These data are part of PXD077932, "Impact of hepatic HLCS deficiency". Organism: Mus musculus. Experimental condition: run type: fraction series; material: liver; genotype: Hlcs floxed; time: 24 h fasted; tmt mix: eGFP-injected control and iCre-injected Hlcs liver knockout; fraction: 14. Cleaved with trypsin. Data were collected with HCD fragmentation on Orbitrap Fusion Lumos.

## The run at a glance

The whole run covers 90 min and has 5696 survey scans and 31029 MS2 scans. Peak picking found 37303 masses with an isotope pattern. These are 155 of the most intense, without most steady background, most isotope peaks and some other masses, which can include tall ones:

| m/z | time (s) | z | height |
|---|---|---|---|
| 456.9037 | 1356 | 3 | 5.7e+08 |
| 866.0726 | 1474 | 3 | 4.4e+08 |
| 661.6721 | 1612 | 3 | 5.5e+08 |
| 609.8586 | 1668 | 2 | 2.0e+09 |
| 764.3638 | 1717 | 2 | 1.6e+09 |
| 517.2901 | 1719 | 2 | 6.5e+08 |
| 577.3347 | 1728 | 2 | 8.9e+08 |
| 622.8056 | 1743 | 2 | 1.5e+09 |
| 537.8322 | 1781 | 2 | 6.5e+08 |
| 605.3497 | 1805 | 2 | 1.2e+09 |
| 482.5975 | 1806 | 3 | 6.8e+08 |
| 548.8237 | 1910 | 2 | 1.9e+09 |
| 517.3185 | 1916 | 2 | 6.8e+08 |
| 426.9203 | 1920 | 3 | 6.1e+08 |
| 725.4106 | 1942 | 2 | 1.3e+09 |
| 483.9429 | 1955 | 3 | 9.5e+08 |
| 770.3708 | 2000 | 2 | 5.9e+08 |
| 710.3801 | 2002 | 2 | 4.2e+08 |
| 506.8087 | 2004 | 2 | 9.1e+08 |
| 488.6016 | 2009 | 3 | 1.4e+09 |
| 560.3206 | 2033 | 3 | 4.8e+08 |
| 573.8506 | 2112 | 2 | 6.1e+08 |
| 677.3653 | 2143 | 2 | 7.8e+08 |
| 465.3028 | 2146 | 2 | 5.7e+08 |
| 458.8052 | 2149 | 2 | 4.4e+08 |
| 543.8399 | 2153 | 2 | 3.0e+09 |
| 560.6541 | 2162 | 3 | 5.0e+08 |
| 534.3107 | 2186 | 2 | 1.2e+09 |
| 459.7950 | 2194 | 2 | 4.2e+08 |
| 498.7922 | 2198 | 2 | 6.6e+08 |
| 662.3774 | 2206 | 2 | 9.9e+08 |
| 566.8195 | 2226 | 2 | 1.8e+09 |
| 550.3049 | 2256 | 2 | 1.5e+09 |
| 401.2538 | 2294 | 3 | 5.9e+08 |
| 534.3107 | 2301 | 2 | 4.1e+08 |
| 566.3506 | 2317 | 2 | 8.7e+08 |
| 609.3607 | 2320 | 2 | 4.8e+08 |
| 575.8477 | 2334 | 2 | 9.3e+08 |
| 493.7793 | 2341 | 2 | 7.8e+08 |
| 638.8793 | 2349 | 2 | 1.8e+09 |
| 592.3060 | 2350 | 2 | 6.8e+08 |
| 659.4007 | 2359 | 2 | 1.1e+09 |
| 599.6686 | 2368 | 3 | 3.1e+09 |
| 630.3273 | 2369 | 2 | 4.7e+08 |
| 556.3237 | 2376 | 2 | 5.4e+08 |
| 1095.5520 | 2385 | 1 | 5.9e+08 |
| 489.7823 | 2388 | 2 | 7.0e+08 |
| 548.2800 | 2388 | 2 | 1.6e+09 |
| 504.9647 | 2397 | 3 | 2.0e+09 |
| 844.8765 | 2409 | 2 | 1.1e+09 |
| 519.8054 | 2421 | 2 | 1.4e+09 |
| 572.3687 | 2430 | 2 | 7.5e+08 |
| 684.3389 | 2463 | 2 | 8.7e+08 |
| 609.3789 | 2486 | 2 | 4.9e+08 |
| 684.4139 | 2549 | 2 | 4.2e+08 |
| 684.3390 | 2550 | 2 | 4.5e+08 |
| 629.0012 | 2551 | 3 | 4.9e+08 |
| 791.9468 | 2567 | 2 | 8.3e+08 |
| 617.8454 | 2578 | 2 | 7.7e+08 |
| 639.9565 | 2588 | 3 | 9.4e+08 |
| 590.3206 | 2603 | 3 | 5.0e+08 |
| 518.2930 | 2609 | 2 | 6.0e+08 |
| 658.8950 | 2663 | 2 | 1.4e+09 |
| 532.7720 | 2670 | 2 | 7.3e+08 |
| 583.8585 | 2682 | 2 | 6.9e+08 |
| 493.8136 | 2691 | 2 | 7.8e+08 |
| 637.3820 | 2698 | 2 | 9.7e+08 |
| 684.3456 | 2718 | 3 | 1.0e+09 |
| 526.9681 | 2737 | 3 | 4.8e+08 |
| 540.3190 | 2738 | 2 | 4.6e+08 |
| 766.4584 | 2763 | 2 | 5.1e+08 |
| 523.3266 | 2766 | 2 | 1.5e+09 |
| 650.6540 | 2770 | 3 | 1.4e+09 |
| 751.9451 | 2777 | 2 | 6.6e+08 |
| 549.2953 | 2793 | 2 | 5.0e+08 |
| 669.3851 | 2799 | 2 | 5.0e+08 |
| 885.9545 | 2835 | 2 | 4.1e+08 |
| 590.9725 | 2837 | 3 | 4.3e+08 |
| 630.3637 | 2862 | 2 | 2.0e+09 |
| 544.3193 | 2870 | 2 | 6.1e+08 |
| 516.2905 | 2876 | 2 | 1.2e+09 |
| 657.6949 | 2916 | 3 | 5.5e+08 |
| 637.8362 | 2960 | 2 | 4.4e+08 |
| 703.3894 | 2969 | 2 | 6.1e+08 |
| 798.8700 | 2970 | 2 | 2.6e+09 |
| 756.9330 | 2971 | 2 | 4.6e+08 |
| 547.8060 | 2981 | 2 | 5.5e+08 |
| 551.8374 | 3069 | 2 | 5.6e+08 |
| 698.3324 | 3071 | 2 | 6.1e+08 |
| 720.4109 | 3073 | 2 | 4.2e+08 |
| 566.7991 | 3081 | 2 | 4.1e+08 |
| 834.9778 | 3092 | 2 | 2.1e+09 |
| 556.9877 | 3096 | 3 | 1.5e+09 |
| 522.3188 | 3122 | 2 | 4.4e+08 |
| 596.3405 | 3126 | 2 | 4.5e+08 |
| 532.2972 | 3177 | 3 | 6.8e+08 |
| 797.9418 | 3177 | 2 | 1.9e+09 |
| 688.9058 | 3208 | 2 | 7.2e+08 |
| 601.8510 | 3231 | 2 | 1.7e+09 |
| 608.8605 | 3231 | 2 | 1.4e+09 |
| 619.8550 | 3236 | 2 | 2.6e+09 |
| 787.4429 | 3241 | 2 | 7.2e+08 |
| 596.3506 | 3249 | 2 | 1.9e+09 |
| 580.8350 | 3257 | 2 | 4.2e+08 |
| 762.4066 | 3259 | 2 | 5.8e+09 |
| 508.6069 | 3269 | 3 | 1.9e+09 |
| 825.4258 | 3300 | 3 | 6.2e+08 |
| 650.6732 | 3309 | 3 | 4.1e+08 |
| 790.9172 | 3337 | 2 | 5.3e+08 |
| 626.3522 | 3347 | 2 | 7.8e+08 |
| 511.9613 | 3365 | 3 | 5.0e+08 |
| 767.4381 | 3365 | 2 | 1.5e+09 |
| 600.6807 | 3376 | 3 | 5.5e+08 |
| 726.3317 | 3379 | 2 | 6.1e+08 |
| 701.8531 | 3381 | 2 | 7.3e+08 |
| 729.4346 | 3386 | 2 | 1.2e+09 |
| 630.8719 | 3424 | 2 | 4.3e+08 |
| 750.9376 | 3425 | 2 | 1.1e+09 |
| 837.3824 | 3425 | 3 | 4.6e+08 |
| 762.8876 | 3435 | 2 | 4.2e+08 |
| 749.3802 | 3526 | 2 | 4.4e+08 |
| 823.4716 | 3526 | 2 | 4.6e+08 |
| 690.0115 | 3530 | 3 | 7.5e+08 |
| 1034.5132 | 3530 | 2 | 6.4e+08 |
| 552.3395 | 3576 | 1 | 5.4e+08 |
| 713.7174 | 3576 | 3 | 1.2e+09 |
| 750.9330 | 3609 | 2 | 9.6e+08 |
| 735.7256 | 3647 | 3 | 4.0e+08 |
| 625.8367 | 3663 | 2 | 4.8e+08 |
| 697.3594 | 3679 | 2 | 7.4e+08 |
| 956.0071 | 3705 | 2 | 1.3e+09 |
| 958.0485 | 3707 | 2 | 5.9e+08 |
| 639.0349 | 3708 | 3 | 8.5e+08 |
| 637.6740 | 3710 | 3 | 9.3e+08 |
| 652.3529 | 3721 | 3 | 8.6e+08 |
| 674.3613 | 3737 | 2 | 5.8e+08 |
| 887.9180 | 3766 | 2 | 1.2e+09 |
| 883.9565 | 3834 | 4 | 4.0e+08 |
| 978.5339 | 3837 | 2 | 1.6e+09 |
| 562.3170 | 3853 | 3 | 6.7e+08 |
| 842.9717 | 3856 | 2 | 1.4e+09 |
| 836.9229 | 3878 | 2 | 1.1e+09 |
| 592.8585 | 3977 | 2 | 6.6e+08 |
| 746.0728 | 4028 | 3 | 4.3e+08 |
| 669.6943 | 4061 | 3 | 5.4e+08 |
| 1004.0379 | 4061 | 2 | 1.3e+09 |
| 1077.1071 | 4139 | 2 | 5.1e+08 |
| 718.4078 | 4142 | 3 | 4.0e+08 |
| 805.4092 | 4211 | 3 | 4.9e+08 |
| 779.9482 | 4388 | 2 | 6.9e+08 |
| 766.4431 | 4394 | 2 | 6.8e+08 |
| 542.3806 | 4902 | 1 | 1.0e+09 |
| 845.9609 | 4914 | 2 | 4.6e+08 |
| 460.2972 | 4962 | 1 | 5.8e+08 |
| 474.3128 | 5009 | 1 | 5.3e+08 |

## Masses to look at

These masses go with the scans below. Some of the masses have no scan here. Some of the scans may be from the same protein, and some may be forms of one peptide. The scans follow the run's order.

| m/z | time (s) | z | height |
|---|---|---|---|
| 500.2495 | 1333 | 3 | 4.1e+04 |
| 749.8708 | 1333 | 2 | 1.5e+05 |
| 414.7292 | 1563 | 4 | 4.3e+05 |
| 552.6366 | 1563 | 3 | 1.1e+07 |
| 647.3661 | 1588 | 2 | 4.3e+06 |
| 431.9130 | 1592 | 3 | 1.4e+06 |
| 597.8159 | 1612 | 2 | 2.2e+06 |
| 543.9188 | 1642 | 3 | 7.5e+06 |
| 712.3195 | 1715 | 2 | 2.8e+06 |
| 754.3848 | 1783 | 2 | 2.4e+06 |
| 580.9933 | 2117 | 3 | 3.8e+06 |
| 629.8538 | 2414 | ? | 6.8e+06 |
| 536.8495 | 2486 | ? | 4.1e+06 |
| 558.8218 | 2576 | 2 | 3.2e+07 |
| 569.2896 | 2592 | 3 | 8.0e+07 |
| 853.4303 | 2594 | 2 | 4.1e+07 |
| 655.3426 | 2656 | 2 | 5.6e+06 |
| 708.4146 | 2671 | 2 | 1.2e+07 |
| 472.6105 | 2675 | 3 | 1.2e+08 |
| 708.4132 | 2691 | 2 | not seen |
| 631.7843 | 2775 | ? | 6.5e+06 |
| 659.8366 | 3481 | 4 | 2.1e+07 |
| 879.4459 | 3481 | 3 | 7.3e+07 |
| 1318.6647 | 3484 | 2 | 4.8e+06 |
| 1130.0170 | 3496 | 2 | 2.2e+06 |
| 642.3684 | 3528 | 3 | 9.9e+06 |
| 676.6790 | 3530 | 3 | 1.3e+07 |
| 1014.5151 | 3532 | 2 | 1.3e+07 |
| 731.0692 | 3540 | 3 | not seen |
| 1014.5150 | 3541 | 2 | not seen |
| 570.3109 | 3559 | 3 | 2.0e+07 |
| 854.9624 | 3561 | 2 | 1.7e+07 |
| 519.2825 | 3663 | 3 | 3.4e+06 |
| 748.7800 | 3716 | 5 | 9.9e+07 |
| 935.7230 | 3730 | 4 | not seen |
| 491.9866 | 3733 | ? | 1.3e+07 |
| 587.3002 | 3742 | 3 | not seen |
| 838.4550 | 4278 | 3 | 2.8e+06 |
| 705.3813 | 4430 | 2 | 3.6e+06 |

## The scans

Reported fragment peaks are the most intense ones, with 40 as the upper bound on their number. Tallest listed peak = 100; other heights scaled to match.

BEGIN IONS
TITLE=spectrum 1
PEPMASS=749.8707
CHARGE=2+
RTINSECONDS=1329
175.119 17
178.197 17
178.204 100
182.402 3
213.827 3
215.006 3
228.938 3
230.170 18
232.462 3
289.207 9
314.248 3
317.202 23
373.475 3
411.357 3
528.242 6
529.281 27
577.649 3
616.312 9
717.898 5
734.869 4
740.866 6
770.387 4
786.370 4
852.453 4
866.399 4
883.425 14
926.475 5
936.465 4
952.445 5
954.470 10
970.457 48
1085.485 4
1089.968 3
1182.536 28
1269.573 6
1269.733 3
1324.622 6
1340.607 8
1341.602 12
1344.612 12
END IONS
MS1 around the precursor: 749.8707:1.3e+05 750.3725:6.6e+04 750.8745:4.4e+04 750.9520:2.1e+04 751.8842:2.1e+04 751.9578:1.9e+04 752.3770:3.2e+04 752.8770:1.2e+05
Peptide matches: {"(tmt)-SPDSPGPSPSADR": "99%"}
Annotated peaks: 175.12 = y1, 230.17 = whole tag, 289.21 = a1, 317.20 = b1, 528.24 = y5-NH3, 529.28 = b3, 616.31 = b4, 740.87 = precursor-H2O 2+, 770.39 = b6, 786.37 = y8, 866.40 = y9-NH3, 883.43 = y9, 926.48 = a8, 936.47 = b8-H2O, 952.45 = y10-H2O, 954.47 = b8, 970.46 = y10, 1085.49 = y11, 1182.54 = y12, 1324.62 = b12

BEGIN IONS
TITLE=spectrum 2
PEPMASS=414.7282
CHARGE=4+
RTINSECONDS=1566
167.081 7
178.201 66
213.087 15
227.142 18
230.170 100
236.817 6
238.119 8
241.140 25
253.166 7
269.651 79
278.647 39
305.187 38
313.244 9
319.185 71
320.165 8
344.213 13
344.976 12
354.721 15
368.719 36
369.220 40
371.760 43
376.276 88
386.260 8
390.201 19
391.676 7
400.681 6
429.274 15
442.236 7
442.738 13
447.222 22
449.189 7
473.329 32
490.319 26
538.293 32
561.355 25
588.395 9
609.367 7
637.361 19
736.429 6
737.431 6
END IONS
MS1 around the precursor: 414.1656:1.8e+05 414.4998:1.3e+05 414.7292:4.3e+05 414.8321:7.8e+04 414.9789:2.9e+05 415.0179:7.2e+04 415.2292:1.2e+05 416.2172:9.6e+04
Peptide matches: {"(tmt)-NHGVVM(ox)PDANK(tmt)": "99%"}
Annotated peaks: 213.09 = PD internal, 230.17 = whole tag, 241.14 = b2 2+, 269.65 = b3 2+, 319.19 = b4 2+, 344.21 = b1, 368.72 = b5 2+, 376.28 = y1, 442.24 = b6 2+, 490.32 = y2, 538.29 = b3, 561.36 = y3, 609.37 = a4, 637.36 = b4, 736.43 = b5

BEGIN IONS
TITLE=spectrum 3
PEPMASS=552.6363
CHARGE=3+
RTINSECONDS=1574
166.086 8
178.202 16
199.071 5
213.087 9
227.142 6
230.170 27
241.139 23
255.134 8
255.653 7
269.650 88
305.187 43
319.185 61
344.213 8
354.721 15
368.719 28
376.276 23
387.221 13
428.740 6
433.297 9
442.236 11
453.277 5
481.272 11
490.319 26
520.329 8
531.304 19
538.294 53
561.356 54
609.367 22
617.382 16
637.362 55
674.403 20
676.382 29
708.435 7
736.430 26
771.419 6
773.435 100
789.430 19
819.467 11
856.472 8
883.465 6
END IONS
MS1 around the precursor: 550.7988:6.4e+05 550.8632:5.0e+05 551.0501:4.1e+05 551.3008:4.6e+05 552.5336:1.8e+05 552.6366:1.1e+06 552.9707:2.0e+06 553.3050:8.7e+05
Same neutral mass as scan 2, at another charge and at about the same time. Shared peaks include scan 2's b4, b4 2+, b5, b5 2+, b6 2+, y1, y2 and y3.
Peptide matches: {"(tmt)-NHGVVM(ox)PDANK(tmt)": "99%"}
Annotated peaks: 213.09 = PD internal, 230.17 = whole tag, 241.14 = b2 2+, 269.65 = b3 2+, 319.19 = b4 2+, 344.21 = b1, 368.72 = b5 2+, 376.28 = y1, 387.22 = y5 2+, 442.24 = b6 2+, 453.28 = a2, 481.27 = b2, 490.32 = y2, 531.30 = precursor-CH4SO 3+, 538.29 = b3, 561.36 = y3, 609.37 = a4, 637.36 = b4, 676.38 = y4, 708.44 = a5, 736.43 = b5, 773.44 = y5, 819.47 = b6-CH4SO, 856.47 = y6-CH4SO, 883.47 = b6

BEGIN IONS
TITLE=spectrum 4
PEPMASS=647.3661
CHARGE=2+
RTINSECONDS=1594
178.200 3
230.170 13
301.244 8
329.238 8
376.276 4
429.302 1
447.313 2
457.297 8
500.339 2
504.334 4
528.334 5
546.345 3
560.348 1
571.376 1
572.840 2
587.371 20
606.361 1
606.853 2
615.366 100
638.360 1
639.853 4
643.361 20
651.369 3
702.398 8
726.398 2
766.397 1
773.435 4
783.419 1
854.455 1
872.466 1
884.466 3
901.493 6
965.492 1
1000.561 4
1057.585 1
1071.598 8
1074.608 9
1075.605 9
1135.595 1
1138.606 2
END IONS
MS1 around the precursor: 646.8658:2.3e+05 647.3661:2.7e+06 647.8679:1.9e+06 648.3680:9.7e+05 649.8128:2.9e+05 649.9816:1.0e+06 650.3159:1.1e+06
Peptide matches: {"(tmt)-VQAN(deam)M(ox)GAK(tmt)": "99%"}
Annotated peaks: 230.17 = whole tag, 301.24 = a1, 329.24 = b1, 376.28 = y1, 429.30 = a2, 447.31 = y2, 457.30 = b2, 500.34 = a3, 504.33 = y3, 528.33 = b3, 587.37 = y4-CH4SO, 615.37 = a4, 638.36 = precursor-H2O 2+, 643.36 = b4, 651.37 = y4, 702.40 = y5-CH4SO, 726.40 = b5-CH4SO, 766.40 = y5, 773.44 = y6-CH4SO, 783.42 = b6-CH4SO, 854.46 = b7-CH4SO, 901.49 = y7-CH4SO, 965.49 = y7

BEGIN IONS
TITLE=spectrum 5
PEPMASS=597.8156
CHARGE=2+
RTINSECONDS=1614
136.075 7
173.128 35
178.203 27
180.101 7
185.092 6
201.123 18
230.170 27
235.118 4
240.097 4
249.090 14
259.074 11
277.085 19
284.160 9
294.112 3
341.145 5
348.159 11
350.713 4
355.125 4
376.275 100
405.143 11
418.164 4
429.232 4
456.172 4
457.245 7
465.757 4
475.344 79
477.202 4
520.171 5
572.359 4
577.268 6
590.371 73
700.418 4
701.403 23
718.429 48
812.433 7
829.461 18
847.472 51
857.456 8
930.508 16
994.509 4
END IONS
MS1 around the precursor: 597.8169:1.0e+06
Peptide matches: {"SLM(ox)EQDVK(tmt)": "99%"}
Annotated peaks: 173.13 = a2, 201.12 = b2, 230.17 = whole tag, 249.09 = M(ox)E-CO internal, 259.07 = M(ox)E-H2O internal, 277.09 = M(ox)E internal, 284.16 = b3-CH4SO, 348.16 = b3, 350.71 = y4-H2O 2+, 376.28 = y1, 405.14 = M(ox)EQ internal, 475.34 = y2, 477.20 = b4, 520.17 = M(ox)EQD internal, 572.36 = y3-H2O, 590.37 = y3, 700.42 = y4-H2O, 701.40 = y4-NH3, 718.43 = y4, 829.46 = y5-H2O, 847.47 = y5, 930.51 = y6-CH4SO, 994.51 = y6

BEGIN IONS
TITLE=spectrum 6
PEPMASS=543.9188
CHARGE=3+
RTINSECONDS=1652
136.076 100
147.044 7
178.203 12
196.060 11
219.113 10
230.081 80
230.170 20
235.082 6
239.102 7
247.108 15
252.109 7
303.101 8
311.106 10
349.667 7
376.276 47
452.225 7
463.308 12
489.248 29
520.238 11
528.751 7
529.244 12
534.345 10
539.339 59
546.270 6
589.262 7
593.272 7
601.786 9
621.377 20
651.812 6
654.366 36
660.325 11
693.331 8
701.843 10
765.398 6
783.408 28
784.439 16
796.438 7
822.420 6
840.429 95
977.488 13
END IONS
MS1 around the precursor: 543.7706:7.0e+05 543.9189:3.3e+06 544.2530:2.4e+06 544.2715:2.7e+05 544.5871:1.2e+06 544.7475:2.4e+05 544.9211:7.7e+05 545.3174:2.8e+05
Peptide matches: {"YM(ox)VENHGEDYK(tmt)": "99%"}
Annotated peaks: 136.08 = imm Y, 230.17 = whole tag, 247.11 = b2-CH4SO, 252.11 = NH internal, 311.11 = b2, 376.28 = y1, 489.25 = y6 2+, 539.34 = y2, 546.27 = y7 2+, 589.26 = b5-CH4SO, 601.79 = y8-H2O 2+, 651.81 = y9-NH3 2+, 654.37 = y3, 660.33 = y9 2+, 765.40 = y4-H2O, 783.41 = y4, 822.42 = y5-H2O, 840.43 = y5, 977.49 = y6

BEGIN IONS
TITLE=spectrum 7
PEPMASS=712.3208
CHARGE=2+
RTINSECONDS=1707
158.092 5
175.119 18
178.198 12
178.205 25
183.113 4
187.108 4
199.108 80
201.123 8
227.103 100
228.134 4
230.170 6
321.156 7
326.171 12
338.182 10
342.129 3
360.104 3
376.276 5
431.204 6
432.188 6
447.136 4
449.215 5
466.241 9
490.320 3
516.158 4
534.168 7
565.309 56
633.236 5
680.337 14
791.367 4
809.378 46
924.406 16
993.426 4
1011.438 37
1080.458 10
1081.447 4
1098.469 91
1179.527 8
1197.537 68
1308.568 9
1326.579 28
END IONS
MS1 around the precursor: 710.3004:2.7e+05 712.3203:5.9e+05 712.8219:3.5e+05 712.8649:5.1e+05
Peptide matches: none found

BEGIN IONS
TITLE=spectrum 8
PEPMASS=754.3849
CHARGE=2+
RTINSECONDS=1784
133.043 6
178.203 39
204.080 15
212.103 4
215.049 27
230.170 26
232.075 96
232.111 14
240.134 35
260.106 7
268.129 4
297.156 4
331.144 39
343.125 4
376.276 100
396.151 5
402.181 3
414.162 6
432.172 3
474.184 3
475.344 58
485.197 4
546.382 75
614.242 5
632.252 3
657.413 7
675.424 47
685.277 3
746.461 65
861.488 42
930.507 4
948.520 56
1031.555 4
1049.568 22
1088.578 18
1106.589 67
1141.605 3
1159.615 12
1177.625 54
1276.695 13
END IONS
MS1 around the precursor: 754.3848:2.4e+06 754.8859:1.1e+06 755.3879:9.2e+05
Peptide matches: {"AC(cam)VAGTSDAEAVK(tmt)": "99%"}
Annotated peaks: 133.04 = imm C(cam), 204.08 = a2, 230.17 = whole tag, 232.08 = b2, 232.11 = C(cam)V-CO internal, 260.11 = C(cam)V internal, 331.14 = b3, 376.28 = y1, 402.18 = b4, 475.34 = y2, 546.38 = y3, 657.41 = y4-H2O, 675.42 = y4, 746.46 = y5, 861.49 = y6, 930.51 = y7-H2O, 948.52 = y7, 1031.56 = y8-H2O, 1049.57 = y8, 1088.58 = y9-H2O, 1106.59 = y9, 1159.62 = y10-H2O, 1177.63 = y10, 1276.70 = y11

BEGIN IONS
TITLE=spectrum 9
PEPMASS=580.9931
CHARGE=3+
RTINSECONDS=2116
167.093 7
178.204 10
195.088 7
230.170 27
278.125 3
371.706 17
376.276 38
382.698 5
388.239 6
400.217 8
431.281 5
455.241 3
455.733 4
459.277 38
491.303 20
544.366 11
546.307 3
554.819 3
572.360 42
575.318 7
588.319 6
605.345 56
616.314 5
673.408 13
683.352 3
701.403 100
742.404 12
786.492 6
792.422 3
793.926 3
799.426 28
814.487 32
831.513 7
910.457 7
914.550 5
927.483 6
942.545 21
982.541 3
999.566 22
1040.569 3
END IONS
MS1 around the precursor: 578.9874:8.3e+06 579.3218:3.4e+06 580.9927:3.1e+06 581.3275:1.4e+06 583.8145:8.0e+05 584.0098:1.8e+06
Peptide matches: {"(tmt)-GTAIELQGHNDK(tmt)": "99%"}
Annotated peaks: 167.09 = GH-CO internal, 195.09 = GH internal, 230.17 = whole tag, 371.71 = y4 2+, 376.28 = y1, 388.24 = b2, 400.22 = y5 2+, 431.28 = a3, 455.24 = y6-H2O 2+, 455.73 = y6-NH3 2+, 459.28 = b3, 491.30 = y2, 544.37 = a4, 572.36 = b4, 575.32 = precursor-NH3 3+, 588.32 = y3-NH3, 605.35 = y3, 673.41 = a5, 683.35 = b11 2+, 701.40 = b5, 742.40 = y4, 786.49 = a6, 799.43 = y5, 814.49 = b6, 910.46 = y6-NH3, 914.55 = a7, 927.48 = y6, 942.55 = b7, 982.54 = b8-NH3, 999.57 = b8, 1040.57 = y7

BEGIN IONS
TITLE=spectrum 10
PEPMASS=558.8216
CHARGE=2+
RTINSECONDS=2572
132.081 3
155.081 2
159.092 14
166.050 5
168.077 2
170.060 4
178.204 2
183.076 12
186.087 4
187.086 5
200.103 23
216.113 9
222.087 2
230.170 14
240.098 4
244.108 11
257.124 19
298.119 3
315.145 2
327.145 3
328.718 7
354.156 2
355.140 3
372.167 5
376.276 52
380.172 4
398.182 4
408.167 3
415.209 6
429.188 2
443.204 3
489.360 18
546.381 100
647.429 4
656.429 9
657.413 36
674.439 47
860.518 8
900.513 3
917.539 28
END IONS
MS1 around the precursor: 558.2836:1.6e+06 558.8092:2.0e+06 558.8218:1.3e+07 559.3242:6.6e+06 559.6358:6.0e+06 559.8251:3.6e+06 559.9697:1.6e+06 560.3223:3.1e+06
Peptide matches: {"AQGWQGLK(tmt)": "99%"}
Annotated peaks: 159.09 = imm W, 183.08 = b2-NH3, 186.09 = QG internal, 200.10 = b2, 216.11 = GW-CO internal, 230.17 = whole tag, 240.10 = b3-NH3, 244.11 = GW internal, 257.12 = b3, 315.15 = WQ internal, 372.17 = QGW internal, 376.28 = y1, 415.21 = a4, 429.19 = GWQG internal, 443.20 = b4, 489.36 = y2, 546.38 = y3, 656.43 = y4-H2O, 657.41 = y4-NH3, 674.44 = y4, 860.52 = y5, 900.51 = y6-NH3, 917.54 = y6

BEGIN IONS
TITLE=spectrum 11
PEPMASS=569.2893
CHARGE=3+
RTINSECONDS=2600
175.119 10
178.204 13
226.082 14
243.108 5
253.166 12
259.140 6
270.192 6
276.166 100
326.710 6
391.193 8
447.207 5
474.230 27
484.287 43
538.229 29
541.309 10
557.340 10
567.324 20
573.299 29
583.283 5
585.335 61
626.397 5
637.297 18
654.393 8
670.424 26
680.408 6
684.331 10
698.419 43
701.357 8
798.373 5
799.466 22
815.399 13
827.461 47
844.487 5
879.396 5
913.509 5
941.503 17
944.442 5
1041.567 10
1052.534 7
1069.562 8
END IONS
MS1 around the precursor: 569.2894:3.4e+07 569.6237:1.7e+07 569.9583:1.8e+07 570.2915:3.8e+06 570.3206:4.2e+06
Peptide matches: {"IRVDTLENQVM(ox)DTR": "99%"}
Annotated peaks: 175.12 = y1, 243.11 = NQ internal, 253.17 = b2-NH3, 259.14 = y2-NH3, 270.19 = b2, 276.17 = y2, 391.19 = y3, 474.23 = y4-CH4SO, 484.29 = b4, 538.23 = y4, 557.34 = a5, 567.32 = b5-H2O, 573.30 = y5-CH4SO, 585.34 = b5, 637.30 = y5, 670.42 = a6, 680.41 = b6-H2O, 698.42 = b6, 701.36 = y6-CH4SO, 799.47 = a7, 815.40 = y7-CH4SO, 827.46 = b7, 879.40 = y7, 913.51 = a8, 941.50 = b8, 944.44 = y8-CH4SO, 1041.57 = a9, 1052.53 = b9-NH3, 1069.56 = b9

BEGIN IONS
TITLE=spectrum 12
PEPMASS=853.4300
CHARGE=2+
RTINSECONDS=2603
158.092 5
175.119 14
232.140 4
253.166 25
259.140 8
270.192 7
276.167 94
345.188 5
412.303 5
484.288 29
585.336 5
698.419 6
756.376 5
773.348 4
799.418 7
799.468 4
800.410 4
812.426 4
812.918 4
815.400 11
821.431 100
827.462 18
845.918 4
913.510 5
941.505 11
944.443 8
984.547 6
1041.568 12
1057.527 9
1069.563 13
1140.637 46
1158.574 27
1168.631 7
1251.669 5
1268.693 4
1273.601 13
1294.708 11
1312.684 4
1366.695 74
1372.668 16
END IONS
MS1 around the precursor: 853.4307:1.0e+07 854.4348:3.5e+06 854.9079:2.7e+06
Same neutral mass as scan 11, in a different charge state and at about the same time. Shared peaks include scan 11's b4, b5, b6, b7, b8, b9, y1 and y2.
Peptide matches: {"IRVDTLENQVM(ox)DTR": "99%"}
Annotated peaks: 158.09 = y1-NH3, 175.12 = y1, 253.17 = b2-NH3, 259.14 = y2-NH3, 270.19 = b2, 276.17 = y2, 484.29 = b4, 585.34 = b5, 698.42 = b6, 799.47 = a7, 815.40 = y7-CH4SO, 821.43 = precursor-CH4SO 2+, 827.46 = b7, 913.51 = a8, 941.51 = b8, 944.44 = y8-CH4SO, 1041.57 = a9, 1057.53 = y9-CH4SO, 1069.56 = b9, 1140.64 = a10, 1158.57 = y10-CH4SO, 1168.63 = b10, 1251.67 = b11-CH4SO, 1273.60 = y11-CH4SO, 1366.70 = b12-CH4SO, 1372.67 = y12-CH4SO

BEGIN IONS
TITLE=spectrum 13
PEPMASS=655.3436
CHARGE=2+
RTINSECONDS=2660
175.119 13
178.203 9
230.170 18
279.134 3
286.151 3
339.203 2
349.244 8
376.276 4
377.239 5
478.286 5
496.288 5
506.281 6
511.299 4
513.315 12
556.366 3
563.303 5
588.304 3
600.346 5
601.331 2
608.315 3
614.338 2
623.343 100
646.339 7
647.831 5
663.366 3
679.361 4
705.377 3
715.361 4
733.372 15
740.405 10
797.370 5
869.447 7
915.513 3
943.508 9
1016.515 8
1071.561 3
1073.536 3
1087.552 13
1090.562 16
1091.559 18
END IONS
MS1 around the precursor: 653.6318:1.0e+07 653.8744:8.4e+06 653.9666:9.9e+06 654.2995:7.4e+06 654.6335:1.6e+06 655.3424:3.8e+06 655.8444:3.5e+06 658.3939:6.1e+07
Peptide matches: {"(tmt)-FEGM(ox)SPLQR": "99%"}
Annotated peaks: 175.12 = y1, 230.17 = whole tag, 286.15 = y2-NH3, 339.20 = PLQ internal, 349.24 = a1, 377.24 = b1, 478.29 = a2, 496.29 = y4-NH3, 506.28 = b2, 513.32 = y4, 563.30 = b3, 600.35 = y5, 623.34 = precursor-CH4SO 2+, 646.34 = precursor-H2O 2+, 733.37 = b5-CH4SO, 740.41 = y7-CH4SO, 797.37 = b5, 869.45 = y8-CH4SO, 943.51 = b7-CH4SO, 1071.56 = b8-CH4SO

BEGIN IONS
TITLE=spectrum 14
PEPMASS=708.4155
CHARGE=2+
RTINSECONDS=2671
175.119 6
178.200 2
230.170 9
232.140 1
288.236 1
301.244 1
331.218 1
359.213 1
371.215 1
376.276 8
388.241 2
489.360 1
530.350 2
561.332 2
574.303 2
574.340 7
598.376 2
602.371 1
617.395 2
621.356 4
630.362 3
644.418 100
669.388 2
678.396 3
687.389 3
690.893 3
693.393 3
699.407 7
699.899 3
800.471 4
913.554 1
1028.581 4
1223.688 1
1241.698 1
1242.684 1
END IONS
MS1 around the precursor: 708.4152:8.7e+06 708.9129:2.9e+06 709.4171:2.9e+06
Peptide matches: {"(tmt)-EGASILLDGRR": "99%"}
Annotated peaks: 175.12 = y1, 230.17 = whole tag, 331.22 = y2, 359.21 = b1, 371.22 = y3-NH3, 388.24 = y3, 574.30 = b4, 621.36 = b10 2+, 687.39 = b5, 699.41 = precursor-H2O 2+, 699.90 = precursor-NH3 2+, 800.47 = b6, 913.55 = b7, 1028.58 = b8, 1223.69 = b10-H2O, 1241.70 = b10

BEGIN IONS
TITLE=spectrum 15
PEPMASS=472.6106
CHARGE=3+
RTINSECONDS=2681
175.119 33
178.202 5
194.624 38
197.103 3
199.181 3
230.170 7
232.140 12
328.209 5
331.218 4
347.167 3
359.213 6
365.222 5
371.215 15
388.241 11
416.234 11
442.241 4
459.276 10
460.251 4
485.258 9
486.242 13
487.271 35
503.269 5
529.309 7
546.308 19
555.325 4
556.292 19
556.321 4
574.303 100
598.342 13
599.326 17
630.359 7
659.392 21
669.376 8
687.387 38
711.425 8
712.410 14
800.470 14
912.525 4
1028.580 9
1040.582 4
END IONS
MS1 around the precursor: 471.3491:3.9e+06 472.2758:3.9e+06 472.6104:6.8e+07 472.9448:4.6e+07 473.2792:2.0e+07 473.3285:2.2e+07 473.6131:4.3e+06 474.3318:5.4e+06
Same neutral mass as scan 14, at another charge and at about the same time. Shared peaks include that scan's b1, b4, b5, b6, b8, y1, y2 and y3.
Peptide matches: {"(tmt)-EGASILLDGRR": "99%"}
Annotated peaks: 175.12 = y1, 194.62 = y3 2+, 230.17 = whole tag, 331.22 = y2, 359.21 = b1, 365.22 = y6 2+, 371.22 = y3-NH3, 388.24 = y3, 416.23 = b2, 442.24 = LDGR internal, 459.28 = a3, 485.26 = y4-H2O, 486.24 = y4-NH3, 487.27 = b3, 503.27 = y4, 529.31 = y10 2+, 546.31 = a4, 556.29 = b4-H2O, 574.30 = b4, 598.34 = y5-H2O, 599.33 = y5-NH3, 659.39 = a5, 669.38 = b5-H2O, 687.39 = b5, 711.43 = y6-H2O, 712.41 = y6-NH3, 800.47 = b6, 912.53 = y8-NH3, 1028.58 = b8, 1040.58 = y10-NH3

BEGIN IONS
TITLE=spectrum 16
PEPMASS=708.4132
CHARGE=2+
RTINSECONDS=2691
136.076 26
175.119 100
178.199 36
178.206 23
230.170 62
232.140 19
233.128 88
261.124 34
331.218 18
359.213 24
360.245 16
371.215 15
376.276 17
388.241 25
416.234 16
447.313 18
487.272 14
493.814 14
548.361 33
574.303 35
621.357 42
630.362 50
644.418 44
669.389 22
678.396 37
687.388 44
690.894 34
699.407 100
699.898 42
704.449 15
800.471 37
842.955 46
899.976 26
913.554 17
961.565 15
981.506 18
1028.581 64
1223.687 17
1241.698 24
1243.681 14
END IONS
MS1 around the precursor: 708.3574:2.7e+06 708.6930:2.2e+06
The same neutral mass as scan 15, at another charge and at about the same time. Shared peaks include that scan's b3, b4, b5, b6, b8, y1, y2 and y3.
Peptide matches: {"(tmt)-EGASILLDGRR": "99%"}
Annotated peaks: 175.12 = y1, 230.17 = whole tag, 331.22 = y2, 359.21 = b1, 371.22 = y3-NH3, 388.24 = y3, 416.23 = b2, 487.27 = b3, 574.30 = b4, 621.36 = b10 2+, 687.39 = b5, 699.41 = precursor-H2O 2+, 699.90 = precursor-NH3 2+, 800.47 = b6, 913.55 = b7, 1028.58 = b8, 1223.69 = b10-H2O, 1241.70 = b10

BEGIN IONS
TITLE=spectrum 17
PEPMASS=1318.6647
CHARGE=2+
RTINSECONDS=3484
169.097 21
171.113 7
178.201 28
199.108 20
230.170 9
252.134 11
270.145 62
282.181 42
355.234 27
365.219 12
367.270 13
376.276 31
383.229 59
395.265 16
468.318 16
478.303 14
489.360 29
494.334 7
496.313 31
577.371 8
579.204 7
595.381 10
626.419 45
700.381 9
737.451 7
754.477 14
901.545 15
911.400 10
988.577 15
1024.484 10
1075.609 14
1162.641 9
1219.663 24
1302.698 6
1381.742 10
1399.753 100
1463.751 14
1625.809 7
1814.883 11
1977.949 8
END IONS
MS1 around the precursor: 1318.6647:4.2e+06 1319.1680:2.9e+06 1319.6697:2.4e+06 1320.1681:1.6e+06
Peptide matches: {"TPALIVYGDQDPM(ox)GSSSFQHLK(tmt)": "95%"}
Annotated peaks: 169.10 = PA internal, 171.11 = a2, 199.11 = b2, 230.17 = whole tag, 252.13 = b3-H2O, 270.15 = b3, 282.18 = PAL internal, 355.23 = a4, 365.22 = b4-H2O, 376.28 = y1, 383.23 = b4, 395.27 = PALI internal, 468.32 = a5, 478.30 = b5-H2O, 489.36 = y2, 494.33 = PALIV internal, 496.31 = b5, 577.37 = b6-H2O, 595.38 = b6, 626.42 = y3, 737.45 = y4-NH3, 754.48 = y4, 901.55 = y5, 988.58 = y6, 1075.61 = y7, 1162.64 = y8, 1219.66 = y9, 1302.70 = y10-CH4SO, 1399.75 = y11-CH4SO, 1463.75 = y11, 1814.88 = y15-CH4SO, 1977.95 = y16-CH4SO

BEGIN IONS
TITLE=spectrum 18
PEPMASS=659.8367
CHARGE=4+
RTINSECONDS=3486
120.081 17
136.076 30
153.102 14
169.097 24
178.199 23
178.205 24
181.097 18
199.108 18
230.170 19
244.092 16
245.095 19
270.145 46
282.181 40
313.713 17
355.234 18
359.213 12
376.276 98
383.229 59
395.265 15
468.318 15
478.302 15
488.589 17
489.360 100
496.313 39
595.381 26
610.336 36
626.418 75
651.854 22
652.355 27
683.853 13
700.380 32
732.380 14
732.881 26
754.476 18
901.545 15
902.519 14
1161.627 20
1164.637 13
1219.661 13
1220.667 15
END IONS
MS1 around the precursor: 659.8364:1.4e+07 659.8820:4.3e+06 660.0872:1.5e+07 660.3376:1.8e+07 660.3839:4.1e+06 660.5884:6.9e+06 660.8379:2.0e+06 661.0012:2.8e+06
Same neutral mass as scan 17, in a different charge state and at about the same time. The peaks in common include that scan's b5, b6, y1, y2, y3, y4, y5 and y9.
Peptide matches: {"TPALIVYGDQDPM(ox)GSSSFQHLK(tmt)": "98%"}
Annotated peaks: 120.08 = imm F, 136.08 = imm Y, 169.10 = PA internal, 181.10 = b2-H2O, 199.11 = b2, 230.17 = whole tag, 244.09 = DQ internal, 245.10 = PM(ox) internal, 270.15 = b3, 282.18 = PAL internal, 313.71 = y3 2+, 355.23 = a4, 376.28 = y1, 383.23 = b4, 395.27 = PALI internal, 468.32 = a5, 478.30 = b5-H2O, 488.59 = y11 3+, 489.36 = y2, 496.31 = b5, 595.38 = b6, 610.34 = y9 2+, 626.42 = y3, 651.85 = y10-CH4SO 2+, 652.36 = y10-CH4SO 2+ 13C, 683.85 = y10 2+, 700.38 = y11-CH4SO 2+, 732.38 = y11 2+, 754.48 = y4, 901.55 = y5, 1219.66 = y9, 1220.67 = y9 13C

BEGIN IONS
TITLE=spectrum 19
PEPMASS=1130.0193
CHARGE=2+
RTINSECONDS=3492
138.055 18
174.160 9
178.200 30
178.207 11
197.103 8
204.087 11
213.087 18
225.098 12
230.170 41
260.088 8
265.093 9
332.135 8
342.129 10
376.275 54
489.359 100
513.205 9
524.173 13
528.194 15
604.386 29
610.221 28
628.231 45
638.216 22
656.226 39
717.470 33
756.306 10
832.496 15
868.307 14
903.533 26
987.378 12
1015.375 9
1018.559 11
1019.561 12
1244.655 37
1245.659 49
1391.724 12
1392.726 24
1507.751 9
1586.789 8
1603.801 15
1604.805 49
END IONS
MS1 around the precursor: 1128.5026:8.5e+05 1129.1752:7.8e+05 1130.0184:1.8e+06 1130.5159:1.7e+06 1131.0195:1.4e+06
Peptide matches: {"DGSGDSHPDFPEDADIDLK(tmt)": "99%"}
Annotated peaks: 197.10 = SH-CO internal, 213.09 = PD internal, 225.10 = SH internal, 230.17 = whole tag, 260.09 = b3, 342.13 = PED internal, 376.28 = y1, 489.36 = y2, 528.19 = PEDAD internal, 604.39 = y3, 628.23 = a7, 638.22 = b7-H2O, 656.23 = b7, 717.47 = y4, 832.50 = y5, 868.31 = b9, 903.53 = y6, 987.38 = a10, 1015.38 = b10, 1018.56 = y7, 1019.56 = y7 13C, 1244.66 = y9, 1245.66 = y9 13C, 1391.72 = y10, 1586.79 = y12-NH3, 1603.80 = y12

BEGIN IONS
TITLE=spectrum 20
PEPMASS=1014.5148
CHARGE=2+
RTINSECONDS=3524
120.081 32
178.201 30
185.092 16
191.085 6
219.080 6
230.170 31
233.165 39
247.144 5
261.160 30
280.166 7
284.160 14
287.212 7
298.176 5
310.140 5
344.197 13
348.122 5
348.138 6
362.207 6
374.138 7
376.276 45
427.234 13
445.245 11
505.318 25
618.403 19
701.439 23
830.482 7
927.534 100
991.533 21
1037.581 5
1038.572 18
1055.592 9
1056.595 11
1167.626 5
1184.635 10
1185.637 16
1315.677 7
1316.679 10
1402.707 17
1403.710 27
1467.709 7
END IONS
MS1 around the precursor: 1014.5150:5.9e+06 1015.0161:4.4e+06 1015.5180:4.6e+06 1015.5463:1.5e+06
Peptide matches: {"FLTTVSMEQPEM(ox)LEK(tmt)": "85%"}
Annotated peaks: 120.08 = imm F, 230.17 = whole tag, 233.17 = a2, 261.16 = b2, 344.20 = b3-H2O, 348.12 = SME internal, 362.21 = b3, 374.14 = PEM(ox) internal, 376.28 = y1, 445.25 = b4-H2O, 505.32 = y2, 618.40 = y3, 701.44 = y4-CH4SO, 830.48 = y5-CH4SO, 927.53 = y6-CH4SO, 991.53 = y6, 1055.59 = y7-CH4SO, 1056.60 = y7-CH4SO 13C, 1184.64 = y8-CH4SO, 1315.68 = y9-CH4SO, 1316.68 = y9-CH4SO 13C, 1402.71 = y10-CH4SO, 1403.71 = y10-CH4SO 13C

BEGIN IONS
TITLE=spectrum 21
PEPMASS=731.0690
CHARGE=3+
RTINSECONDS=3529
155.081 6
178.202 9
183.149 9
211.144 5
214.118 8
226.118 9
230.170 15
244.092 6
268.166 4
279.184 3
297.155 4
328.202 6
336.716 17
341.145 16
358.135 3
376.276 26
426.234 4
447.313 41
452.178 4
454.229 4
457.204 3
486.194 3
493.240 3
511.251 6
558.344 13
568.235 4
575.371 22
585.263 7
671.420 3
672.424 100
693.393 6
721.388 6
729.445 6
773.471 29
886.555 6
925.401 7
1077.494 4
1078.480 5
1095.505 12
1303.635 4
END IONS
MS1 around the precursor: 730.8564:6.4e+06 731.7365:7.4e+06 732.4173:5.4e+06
Peptide matches: {"VNAGDQPGADLGPLITPQAK(tmt)": "99%"}
Annotated peaks: 155.08 = PG internal, 183.15 = PL-CO internal, 211.14 = PL internal, 214.12 = b2, 226.12 = QP internal, 230.17 = whole tag, 244.09 = DQ internal, 268.17 = LGP internal, 297.16 = PQA internal, 328.20 = y4-NH3 2+, 336.72 = y4 2+, 341.15 = DQP internal, 358.14 = NAGD internal, 376.28 = y1, 447.31 = y2, 454.23 = PGADL internal, 457.20 = b5, 511.25 = PGADLG internal, 558.34 = y3-NH3, 568.24 = b6-NH3, 575.37 = y3, 585.26 = b6, 672.42 = y4, 773.47 = y5, 886.56 = y6, 925.40 = b10, 1077.49 = b12-H2O, 1078.48 = b12-NH3, 1095.51 = b12

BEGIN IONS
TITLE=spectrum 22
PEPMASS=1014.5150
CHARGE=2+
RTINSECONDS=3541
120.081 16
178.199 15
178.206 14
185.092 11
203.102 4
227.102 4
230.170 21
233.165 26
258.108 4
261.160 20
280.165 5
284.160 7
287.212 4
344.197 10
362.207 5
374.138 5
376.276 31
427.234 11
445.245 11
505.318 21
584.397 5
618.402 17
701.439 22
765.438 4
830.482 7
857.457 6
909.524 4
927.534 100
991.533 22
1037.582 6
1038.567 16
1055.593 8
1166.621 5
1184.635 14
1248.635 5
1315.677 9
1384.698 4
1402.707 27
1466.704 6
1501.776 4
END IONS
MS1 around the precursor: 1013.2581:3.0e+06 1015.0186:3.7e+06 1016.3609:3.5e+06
The same precursor as scan 20 and at about the same time. Recurring here: scan 20's b2, b3, y1, y2, y3 and y6.
Peptide matches: {"FLTTVSMEQPEM(ox)LEK(tmt)": "99%"}
Annotated peaks: 120.08 = imm F, 230.17 = whole tag, 233.17 = a2, 261.16 = b2, 344.20 = b3-H2O, 362.21 = b3, 374.14 = PEM(ox) internal, 376.28 = y1, 445.25 = b4-H2O, 505.32 = y2, 618.40 = y3, 701.44 = y4-CH4SO, 765.44 = y4, 830.48 = y5-CH4SO, 927.53 = y6-CH4SO, 991.53 = y6, 1055.59 = y7-CH4SO, 1184.64 = y8-CH4SO, 1248.64 = y8, 1315.68 = y9-CH4SO, 1402.71 = y10-CH4SO, 1466.70 = y10, 1501.78 = y11-CH4SO

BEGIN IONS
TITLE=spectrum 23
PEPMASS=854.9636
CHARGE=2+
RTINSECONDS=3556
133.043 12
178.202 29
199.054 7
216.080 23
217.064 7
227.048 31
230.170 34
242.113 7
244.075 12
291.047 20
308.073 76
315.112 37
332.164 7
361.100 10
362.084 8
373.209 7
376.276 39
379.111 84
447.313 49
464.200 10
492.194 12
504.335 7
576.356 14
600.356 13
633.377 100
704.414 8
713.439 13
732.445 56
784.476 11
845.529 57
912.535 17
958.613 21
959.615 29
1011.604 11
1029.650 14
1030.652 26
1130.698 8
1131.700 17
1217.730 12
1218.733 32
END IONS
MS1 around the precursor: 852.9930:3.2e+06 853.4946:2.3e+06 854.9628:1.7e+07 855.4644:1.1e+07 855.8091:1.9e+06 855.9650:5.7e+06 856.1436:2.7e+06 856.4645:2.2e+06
Peptide matches: {"C(cam)M(ox)ALSTAILVGEAK(tmt)": "99%"}
Annotated peaks: 133.04 = a1, 230.17 = whole tag, 244.08 = b2-CH4SO, 308.07 = b2, 315.11 = b3-CH4SO, 332.16 = M(ox)AL internal, 361.10 = b3-H2O, 373.21 = ALST internal, 376.28 = y1, 379.11 = b3, 447.31 = y2, 464.20 = a4, 492.19 = b4, 576.36 = y3, 633.38 = y4, 732.45 = y5, 845.53 = y6, 958.61 = y7, 1029.65 = y8, 1130.70 = y9, 1217.73 = y10

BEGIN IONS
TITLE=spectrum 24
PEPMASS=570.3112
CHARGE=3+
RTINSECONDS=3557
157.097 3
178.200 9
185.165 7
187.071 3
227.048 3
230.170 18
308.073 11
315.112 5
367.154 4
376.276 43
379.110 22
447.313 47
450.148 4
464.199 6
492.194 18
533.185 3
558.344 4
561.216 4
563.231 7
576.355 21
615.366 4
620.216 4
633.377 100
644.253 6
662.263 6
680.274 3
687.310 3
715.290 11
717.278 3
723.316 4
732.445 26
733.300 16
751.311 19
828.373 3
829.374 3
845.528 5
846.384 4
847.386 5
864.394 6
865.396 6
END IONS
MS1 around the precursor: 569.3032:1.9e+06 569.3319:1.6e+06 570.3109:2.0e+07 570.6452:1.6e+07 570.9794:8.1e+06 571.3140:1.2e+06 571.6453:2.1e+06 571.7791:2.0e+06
The same neutral mass as scan 23, in a different charge state and at about the same time. Recurring here: that scan's b3, b4, y1, y2, y3, y4, y5 and y6.
Peptide matches: {"C(cam)M(ox)ALSTAILVGEAK(tmt)": "99%"}
Annotated peaks: 157.10 = VG internal, 187.07 = GE internal, 230.17 = whole tag, 308.07 = b2, 315.11 = b3-CH4SO, 376.28 = y1, 379.11 = b3, 447.31 = y2, 464.20 = a4, 492.19 = b4, 558.34 = y3-H2O, 561.22 = b5-H2O, 576.36 = y3, 615.37 = y4-H2O, 633.38 = y4, 662.26 = b6-H2O, 680.27 = b6, 687.31 = b7-CH4SO, 723.32 = a7, 732.45 = y5, 733.30 = b7-H2O, 751.31 = b7, 845.53 = y6, 846.38 = b8-H2O, 864.39 = b8

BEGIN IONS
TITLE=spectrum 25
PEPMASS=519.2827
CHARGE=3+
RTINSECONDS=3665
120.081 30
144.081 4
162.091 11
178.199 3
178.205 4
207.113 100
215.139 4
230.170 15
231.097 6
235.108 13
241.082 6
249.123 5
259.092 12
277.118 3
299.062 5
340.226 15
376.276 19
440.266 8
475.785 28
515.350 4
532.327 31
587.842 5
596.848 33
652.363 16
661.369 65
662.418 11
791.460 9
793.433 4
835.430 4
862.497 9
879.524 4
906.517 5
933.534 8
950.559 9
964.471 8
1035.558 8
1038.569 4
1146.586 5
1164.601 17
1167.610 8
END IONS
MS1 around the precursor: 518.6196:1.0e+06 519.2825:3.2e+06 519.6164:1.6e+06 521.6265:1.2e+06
Peptide matches: {"SFEEIAAEFRK(tmt)": "99%"}
Annotated peaks: 120.08 = imm F, 207.11 = a2, 230.17 = whole tag, 231.10 = EE-CO internal, 235.11 = b2, 241.08 = EE-H2O internal, 249.12 = FE-CO internal, 259.09 = EE internal, 277.12 = FE internal, 340.23 = y3 2+, 376.28 = y1, 440.27 = y5 2+, 475.79 = y6 2+, 515.35 = y2-NH3, 532.33 = y7 2+, 587.84 = y8-H2O 2+, 596.85 = y8 2+, 652.36 = y9-H2O 2+, 661.37 = y9 2+, 662.42 = y3-NH3, 791.46 = y4-NH3, 862.50 = y5-NH3, 879.52 = y5, 933.53 = y6-NH3, 950.56 = y6

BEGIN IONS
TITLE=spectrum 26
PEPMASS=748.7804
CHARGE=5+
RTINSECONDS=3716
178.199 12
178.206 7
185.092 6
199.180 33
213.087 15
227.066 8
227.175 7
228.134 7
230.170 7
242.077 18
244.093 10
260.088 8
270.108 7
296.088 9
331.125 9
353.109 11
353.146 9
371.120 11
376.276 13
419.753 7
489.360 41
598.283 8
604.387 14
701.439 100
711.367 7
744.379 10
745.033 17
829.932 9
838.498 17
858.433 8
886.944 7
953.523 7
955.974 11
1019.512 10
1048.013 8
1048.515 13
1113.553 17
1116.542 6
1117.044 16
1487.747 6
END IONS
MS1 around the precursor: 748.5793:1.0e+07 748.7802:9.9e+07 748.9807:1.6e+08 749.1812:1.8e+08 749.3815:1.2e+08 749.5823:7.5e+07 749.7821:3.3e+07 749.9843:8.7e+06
Peptide matches: {"LLQDSGAPDGTLNIIHGQHDAVNFIC(cam)DHPDIK(tmt)": "90%"}
Annotated peaks: 185.09 = PD-CO internal, 199.18 = a2, 213.09 = PD internal, 227.18 = b2, 228.13 = LN internal, 230.17 = whole tag, 242.08 = DSG-H2O internal, 244.09 = QD internal, 260.09 = DSG internal, 270.11 = PDG internal, 331.13 = QDS internal, 376.28 = y1, 419.75 = y5 2+, 489.36 = y2, 598.28 = PDGTLN internal, 604.39 = y3, 701.44 = y4, 744.38 = y10 2+, 838.50 = y5, 886.94 = y13 2+, 953.52 = y6, 1019.51 = y15 2+, 1048.01 = y16 2+, 1048.52 = y16 2+ 13C, 1113.55 = y7, 1116.54 = y17 2+, 1117.04 = y17 2+ 13C, 1487.75 = y10

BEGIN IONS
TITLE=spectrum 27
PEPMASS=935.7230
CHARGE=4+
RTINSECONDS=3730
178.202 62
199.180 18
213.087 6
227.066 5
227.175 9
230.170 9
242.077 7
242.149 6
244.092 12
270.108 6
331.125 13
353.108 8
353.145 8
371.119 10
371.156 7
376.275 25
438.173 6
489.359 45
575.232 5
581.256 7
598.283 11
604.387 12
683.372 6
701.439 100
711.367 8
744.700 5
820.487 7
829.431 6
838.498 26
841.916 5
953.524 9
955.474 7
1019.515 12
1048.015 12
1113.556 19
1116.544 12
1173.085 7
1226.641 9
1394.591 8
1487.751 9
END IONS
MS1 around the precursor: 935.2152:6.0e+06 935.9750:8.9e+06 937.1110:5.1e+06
Same neutral mass as scan 26, at another charge and at about the same time. Recurring here: scan 26's y3, y4, y5, y6, y7, y10, y16 2+ and y17 2+.
Peptide matches: {"LLQDSGAPDGTLNIIHGQHDAVNFIC(cam)DHPDIK(tmt)": "99%"}
Annotated peaks: 199.18 = a2, 213.09 = PD internal, 227.18 = b2, 230.17 = whole tag, 242.15 = LQ internal, 244.09 = QD internal, 270.11 = PDG internal, 331.13 = QDS internal, 371.16 = PDGT internal, 376.28 = y1, 438.17 = GQHD internal, 489.36 = y2, 598.28 = PDGTLN internal, 604.39 = y3, 701.44 = y4, 744.70 = y17 3+, 820.49 = y5-H2O, 829.43 = y12 2+, 838.50 = y5, 953.52 = y6, 955.47 = y14 2+, 1048.02 = y16 2+, 1113.56 = y7, 1116.54 = y17 2+, 1173.09 = y18 2+, 1226.64 = y8, 1487.75 = y10

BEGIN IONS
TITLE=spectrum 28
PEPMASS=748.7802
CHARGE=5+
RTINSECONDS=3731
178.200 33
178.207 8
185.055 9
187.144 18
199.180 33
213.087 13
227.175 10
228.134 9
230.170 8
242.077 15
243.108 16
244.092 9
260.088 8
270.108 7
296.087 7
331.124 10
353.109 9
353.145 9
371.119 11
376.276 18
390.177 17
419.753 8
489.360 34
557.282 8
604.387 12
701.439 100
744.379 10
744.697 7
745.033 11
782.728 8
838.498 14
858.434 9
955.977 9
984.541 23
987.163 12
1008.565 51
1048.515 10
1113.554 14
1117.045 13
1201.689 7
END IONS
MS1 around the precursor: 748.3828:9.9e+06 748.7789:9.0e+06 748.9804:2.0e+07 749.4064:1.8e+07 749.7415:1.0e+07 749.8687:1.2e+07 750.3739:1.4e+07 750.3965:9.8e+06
The same precursor as scan 26 and at about the same time. Shared peaks include that scan's y1, y2, y3, y4, y5, y5 2+, y7 and y10 2+.
Peptide matches: {"LLQDSGAPDGTLNIIHGQHDAVNFIC(cam)DHPDIK(tmt)": "90%"}
Annotated peaks: 199.18 = a2, 213.09 = PD internal, 227.18 = b2, 228.13 = LN internal, 230.17 = whole tag, 242.08 = DSG-H2O internal, 244.09 = QD internal, 260.09 = DSG internal, 270.11 = PDG internal, 331.12 = QDS internal, 376.28 = y1, 419.75 = y5 2+, 489.36 = y2, 604.39 = y3, 701.44 = y4, 744.38 = y10 2+, 744.70 = y17 3+, 745.03 = y17 3+ 13C, 838.50 = y5, 1113.55 = y7

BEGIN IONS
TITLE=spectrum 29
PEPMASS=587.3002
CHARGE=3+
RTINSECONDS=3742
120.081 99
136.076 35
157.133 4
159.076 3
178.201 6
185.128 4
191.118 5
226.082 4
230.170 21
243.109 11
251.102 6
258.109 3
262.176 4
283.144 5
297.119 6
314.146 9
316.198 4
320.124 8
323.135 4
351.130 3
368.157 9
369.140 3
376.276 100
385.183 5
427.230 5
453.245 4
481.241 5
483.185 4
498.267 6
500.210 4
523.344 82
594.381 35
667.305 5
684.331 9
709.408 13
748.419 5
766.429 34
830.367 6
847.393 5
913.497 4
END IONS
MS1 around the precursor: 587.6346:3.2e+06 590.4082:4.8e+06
Peptide matches: {"LANQAADYFGDAFK(tmt)": "99%"}
Annotated peaks: 120.08 = imm F, 136.08 = imm Y, 157.13 = a2, 185.13 = b2, 230.17 = whole tag, 243.11 = NQ internal, 258.11 = AAD internal, 262.18 = y2 2+, 314.15 = ANQ internal, 320.12 = FGD internal, 376.28 = y1, 385.18 = ANQA internal, 427.23 = b4, 481.24 = b5-NH3, 483.19 = DYFG internal, 498.27 = b5, 523.34 = y2, 594.38 = y3, 667.31 = b7-NH3, 684.33 = b7, 709.41 = y4, 748.42 = y5-H2O, 766.43 = y5, 830.37 = b8-NH3, 847.39 = b8, 913.50 = y6

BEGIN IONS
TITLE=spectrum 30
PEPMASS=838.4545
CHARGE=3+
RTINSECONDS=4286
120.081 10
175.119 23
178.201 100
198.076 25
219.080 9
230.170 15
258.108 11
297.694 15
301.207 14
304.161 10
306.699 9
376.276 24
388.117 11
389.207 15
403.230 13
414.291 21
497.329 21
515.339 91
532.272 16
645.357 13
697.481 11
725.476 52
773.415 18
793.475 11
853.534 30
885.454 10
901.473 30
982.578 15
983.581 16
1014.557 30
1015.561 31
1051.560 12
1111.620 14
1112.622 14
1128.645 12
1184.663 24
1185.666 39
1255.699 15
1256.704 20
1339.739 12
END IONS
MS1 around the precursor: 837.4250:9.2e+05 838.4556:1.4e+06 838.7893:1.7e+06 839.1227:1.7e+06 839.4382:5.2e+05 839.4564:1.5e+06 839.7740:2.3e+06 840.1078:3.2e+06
Peptide matches: {"(tmt)-ALTPLQEEM(ox)AGLLQQIEVER": "99%"}
Annotated peaks: 175.12 = y1, 219.08 = M(ox)A internal, 230.17 = whole tag, 258.11 = QE internal, 301.21 = b1, 304.16 = y2, 403.23 = y3, 414.29 = b2, 497.33 = b3-H2O, 515.34 = b3, 532.27 = y4, 645.36 = y5, 697.48 = a5, 725.48 = b5, 773.42 = y6, 853.53 = b6, 901.47 = y7, 982.58 = b7, 983.58 = b7 13C, 1014.56 = y8, 1015.56 = y8 13C, 1111.62 = b8, 1112.62 = b8 13C, 1184.66 = y10, 1255.70 = y11, 1256.70 = y11 13C

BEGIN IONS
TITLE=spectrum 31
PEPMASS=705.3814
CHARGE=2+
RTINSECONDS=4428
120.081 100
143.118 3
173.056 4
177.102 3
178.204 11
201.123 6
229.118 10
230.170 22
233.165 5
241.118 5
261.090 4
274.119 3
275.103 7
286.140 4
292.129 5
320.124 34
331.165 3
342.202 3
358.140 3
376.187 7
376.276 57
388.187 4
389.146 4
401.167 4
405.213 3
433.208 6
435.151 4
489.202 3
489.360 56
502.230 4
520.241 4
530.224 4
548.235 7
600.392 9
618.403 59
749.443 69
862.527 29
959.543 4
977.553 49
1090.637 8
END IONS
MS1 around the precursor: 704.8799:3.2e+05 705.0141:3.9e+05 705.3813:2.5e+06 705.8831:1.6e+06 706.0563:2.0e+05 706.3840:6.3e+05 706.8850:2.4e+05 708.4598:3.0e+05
Peptide matches: {"(ac)-M(ox)ASSILMEIK(tmt)": "40%", "(ac)-M(ox)ASSILEMIK(tmt)": "30%"}
The order of two neighbouring residues is in doubt.
Annotated peaks, taking the likeliest candidate: 201.12 = SI internal, 230.17 = whole tag, 261.09 = b2, 320.12 = a3, 376.28 = y1, 435.15 = b4, 489.36 = y2, 520.24 = a5, 530.22 = b5-H2O, 548.24 = b5, 600.39 = y3-H2O, 618.40 = y3, 749.44 = y4, 862.53 = y5

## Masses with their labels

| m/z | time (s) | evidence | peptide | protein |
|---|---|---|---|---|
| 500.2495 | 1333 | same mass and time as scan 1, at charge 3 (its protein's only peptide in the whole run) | (tmt)-SPDSPGPSPSADR | Hps4 (rests on one peptide) |
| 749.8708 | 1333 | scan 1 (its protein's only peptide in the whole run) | (tmt)-SPDSPGPSPSADR | Hps4 (rests on one peptide) |
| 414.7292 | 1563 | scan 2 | (tmt)-NHGVVM(ox)PDANK(tmt) | Aldh6a1 |
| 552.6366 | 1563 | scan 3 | (tmt)-NHGVVM(ox)PDANK(tmt) | Aldh6a1 |
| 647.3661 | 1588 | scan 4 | (tmt)-VQAN(deam)M(ox)GAK(tmt) | Aldh6a1 |
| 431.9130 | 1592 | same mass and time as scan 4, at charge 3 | (tmt)-VQAN(deam)M(ox)GAK(tmt) | Aldh6a1 |
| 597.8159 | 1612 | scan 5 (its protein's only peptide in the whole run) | SLM(ox)EQDVK(tmt) | Fermt2 (rests on one peptide) |
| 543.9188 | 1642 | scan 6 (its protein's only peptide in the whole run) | YM(ox)VENHGEDYK(tmt) | Nop16 (rests on one peptide) |
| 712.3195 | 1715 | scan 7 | unassigned | - |
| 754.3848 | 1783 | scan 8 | AC(cam)VAGTSDAEAVK(tmt) | Ktn1 |
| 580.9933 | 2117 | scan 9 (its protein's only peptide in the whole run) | (tmt)-GTAIELQGHNDK(tmt) | Wdfy2 (rests on one peptide) |
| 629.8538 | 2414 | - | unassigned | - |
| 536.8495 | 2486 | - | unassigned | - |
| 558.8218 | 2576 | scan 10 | AQGWQGLK(tmt) | Ppid |
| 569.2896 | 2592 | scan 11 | IRVDTLENQVM(ox)DTR | Gstm3 |
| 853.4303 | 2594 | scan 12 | IRVDTLENQVM(ox)DTR | Gstm3 |
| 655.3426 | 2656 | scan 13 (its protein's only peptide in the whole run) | (tmt)-FEGM(ox)SPLQR | Bola1 (rests on one peptide) |
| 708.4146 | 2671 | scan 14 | (tmt)-EGASILLDGRR | Aldh6a1 |
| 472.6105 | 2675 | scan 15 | (tmt)-EGASILLDGRR | Aldh6a1 |
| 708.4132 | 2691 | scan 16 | (tmt)-EGASILLDGRR | Aldh6a1 |
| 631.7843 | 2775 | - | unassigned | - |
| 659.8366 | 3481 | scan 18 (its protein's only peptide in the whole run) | TPALIVYGDQDPM(ox)GSSSFQHLK(tmt) | Abhd14b (rests on one peptide) |
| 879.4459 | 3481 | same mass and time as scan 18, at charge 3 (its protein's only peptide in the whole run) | TPALIVYGDQDPM(ox)GSSSFQHLK(tmt) | Abhd14b (rests on one peptide) |
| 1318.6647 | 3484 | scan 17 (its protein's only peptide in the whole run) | TPALIVYGDQDPM(ox)GSSSFQHLK(tmt) | Abhd14b (rests on one peptide) |
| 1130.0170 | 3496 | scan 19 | DGSGDSHPDFPEDADIDLK(tmt) | Ppid |
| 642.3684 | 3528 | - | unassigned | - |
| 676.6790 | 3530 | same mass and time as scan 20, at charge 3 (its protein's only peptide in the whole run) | FLTTVSMEQPEM(ox)LEK(tmt) | Gstk1 (rests on one peptide) |
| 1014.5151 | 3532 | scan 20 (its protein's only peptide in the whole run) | FLTTVSMEQPEM(ox)LEK(tmt) | Gstk1 (rests on one peptide) |
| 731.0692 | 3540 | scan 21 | VNAGDQPGADLGPLITPQAK(tmt) | Aldh6a1 |
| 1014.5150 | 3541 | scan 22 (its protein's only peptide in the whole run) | FLTTVSMEQPEM(ox)LEK(tmt) | Gstk1 (rests on one peptide) |
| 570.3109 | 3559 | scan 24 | C(cam)M(ox)ALSTAILVGEAK(tmt) | Aldh6a1 |
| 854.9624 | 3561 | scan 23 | C(cam)M(ox)ALSTAILVGEAK(tmt) | Aldh6a1 |
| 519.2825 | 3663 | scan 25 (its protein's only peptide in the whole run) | SFEEIAAEFRK(tmt) | Slc2a2 (rests on one peptide) |
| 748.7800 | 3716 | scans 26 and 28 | LLQDSGAPDGTLNIIHGQHDAVNFIC(cam)DHPDIK(tmt) | Aldh6a1 |
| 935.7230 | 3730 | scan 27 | LLQDSGAPDGTLNIIHGQHDAVNFIC(cam)DHPDIK(tmt) | Aldh6a1 |
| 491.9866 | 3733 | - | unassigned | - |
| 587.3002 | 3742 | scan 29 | LANQAADYFGDAFK(tmt) | Pdcd6ip |
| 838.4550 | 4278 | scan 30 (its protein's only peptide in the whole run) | (tmt)-ALTPLQEEM(ox)AGLLQQIEVER | Mrpl46 (rests on one peptide) |
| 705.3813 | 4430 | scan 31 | (ac)-M(ox)ASSILMEIK(tmt) (only a guess) | - |

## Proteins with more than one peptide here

- Scans 2, 3, 4, 14, 15, 16, 21, 23, 24, 26, 27 and 28: 6 peptides of Methylmalonate-semialdehyde/malonate-semialdehyde dehydrogenase [acylating], mitochondrial (Aldh6a1, Q9EQ20). These scans cover residues 224-255, 280-298, 317-330, 345-364 and 377-387 of its 535 residues.
- Scans 10 and 19: 2 peptides of Peptidyl-prolyl cis-trans isomerase D (Ppid, Q9CR16). These scans cover residues 196-214 and 314-321 of its 370 residues.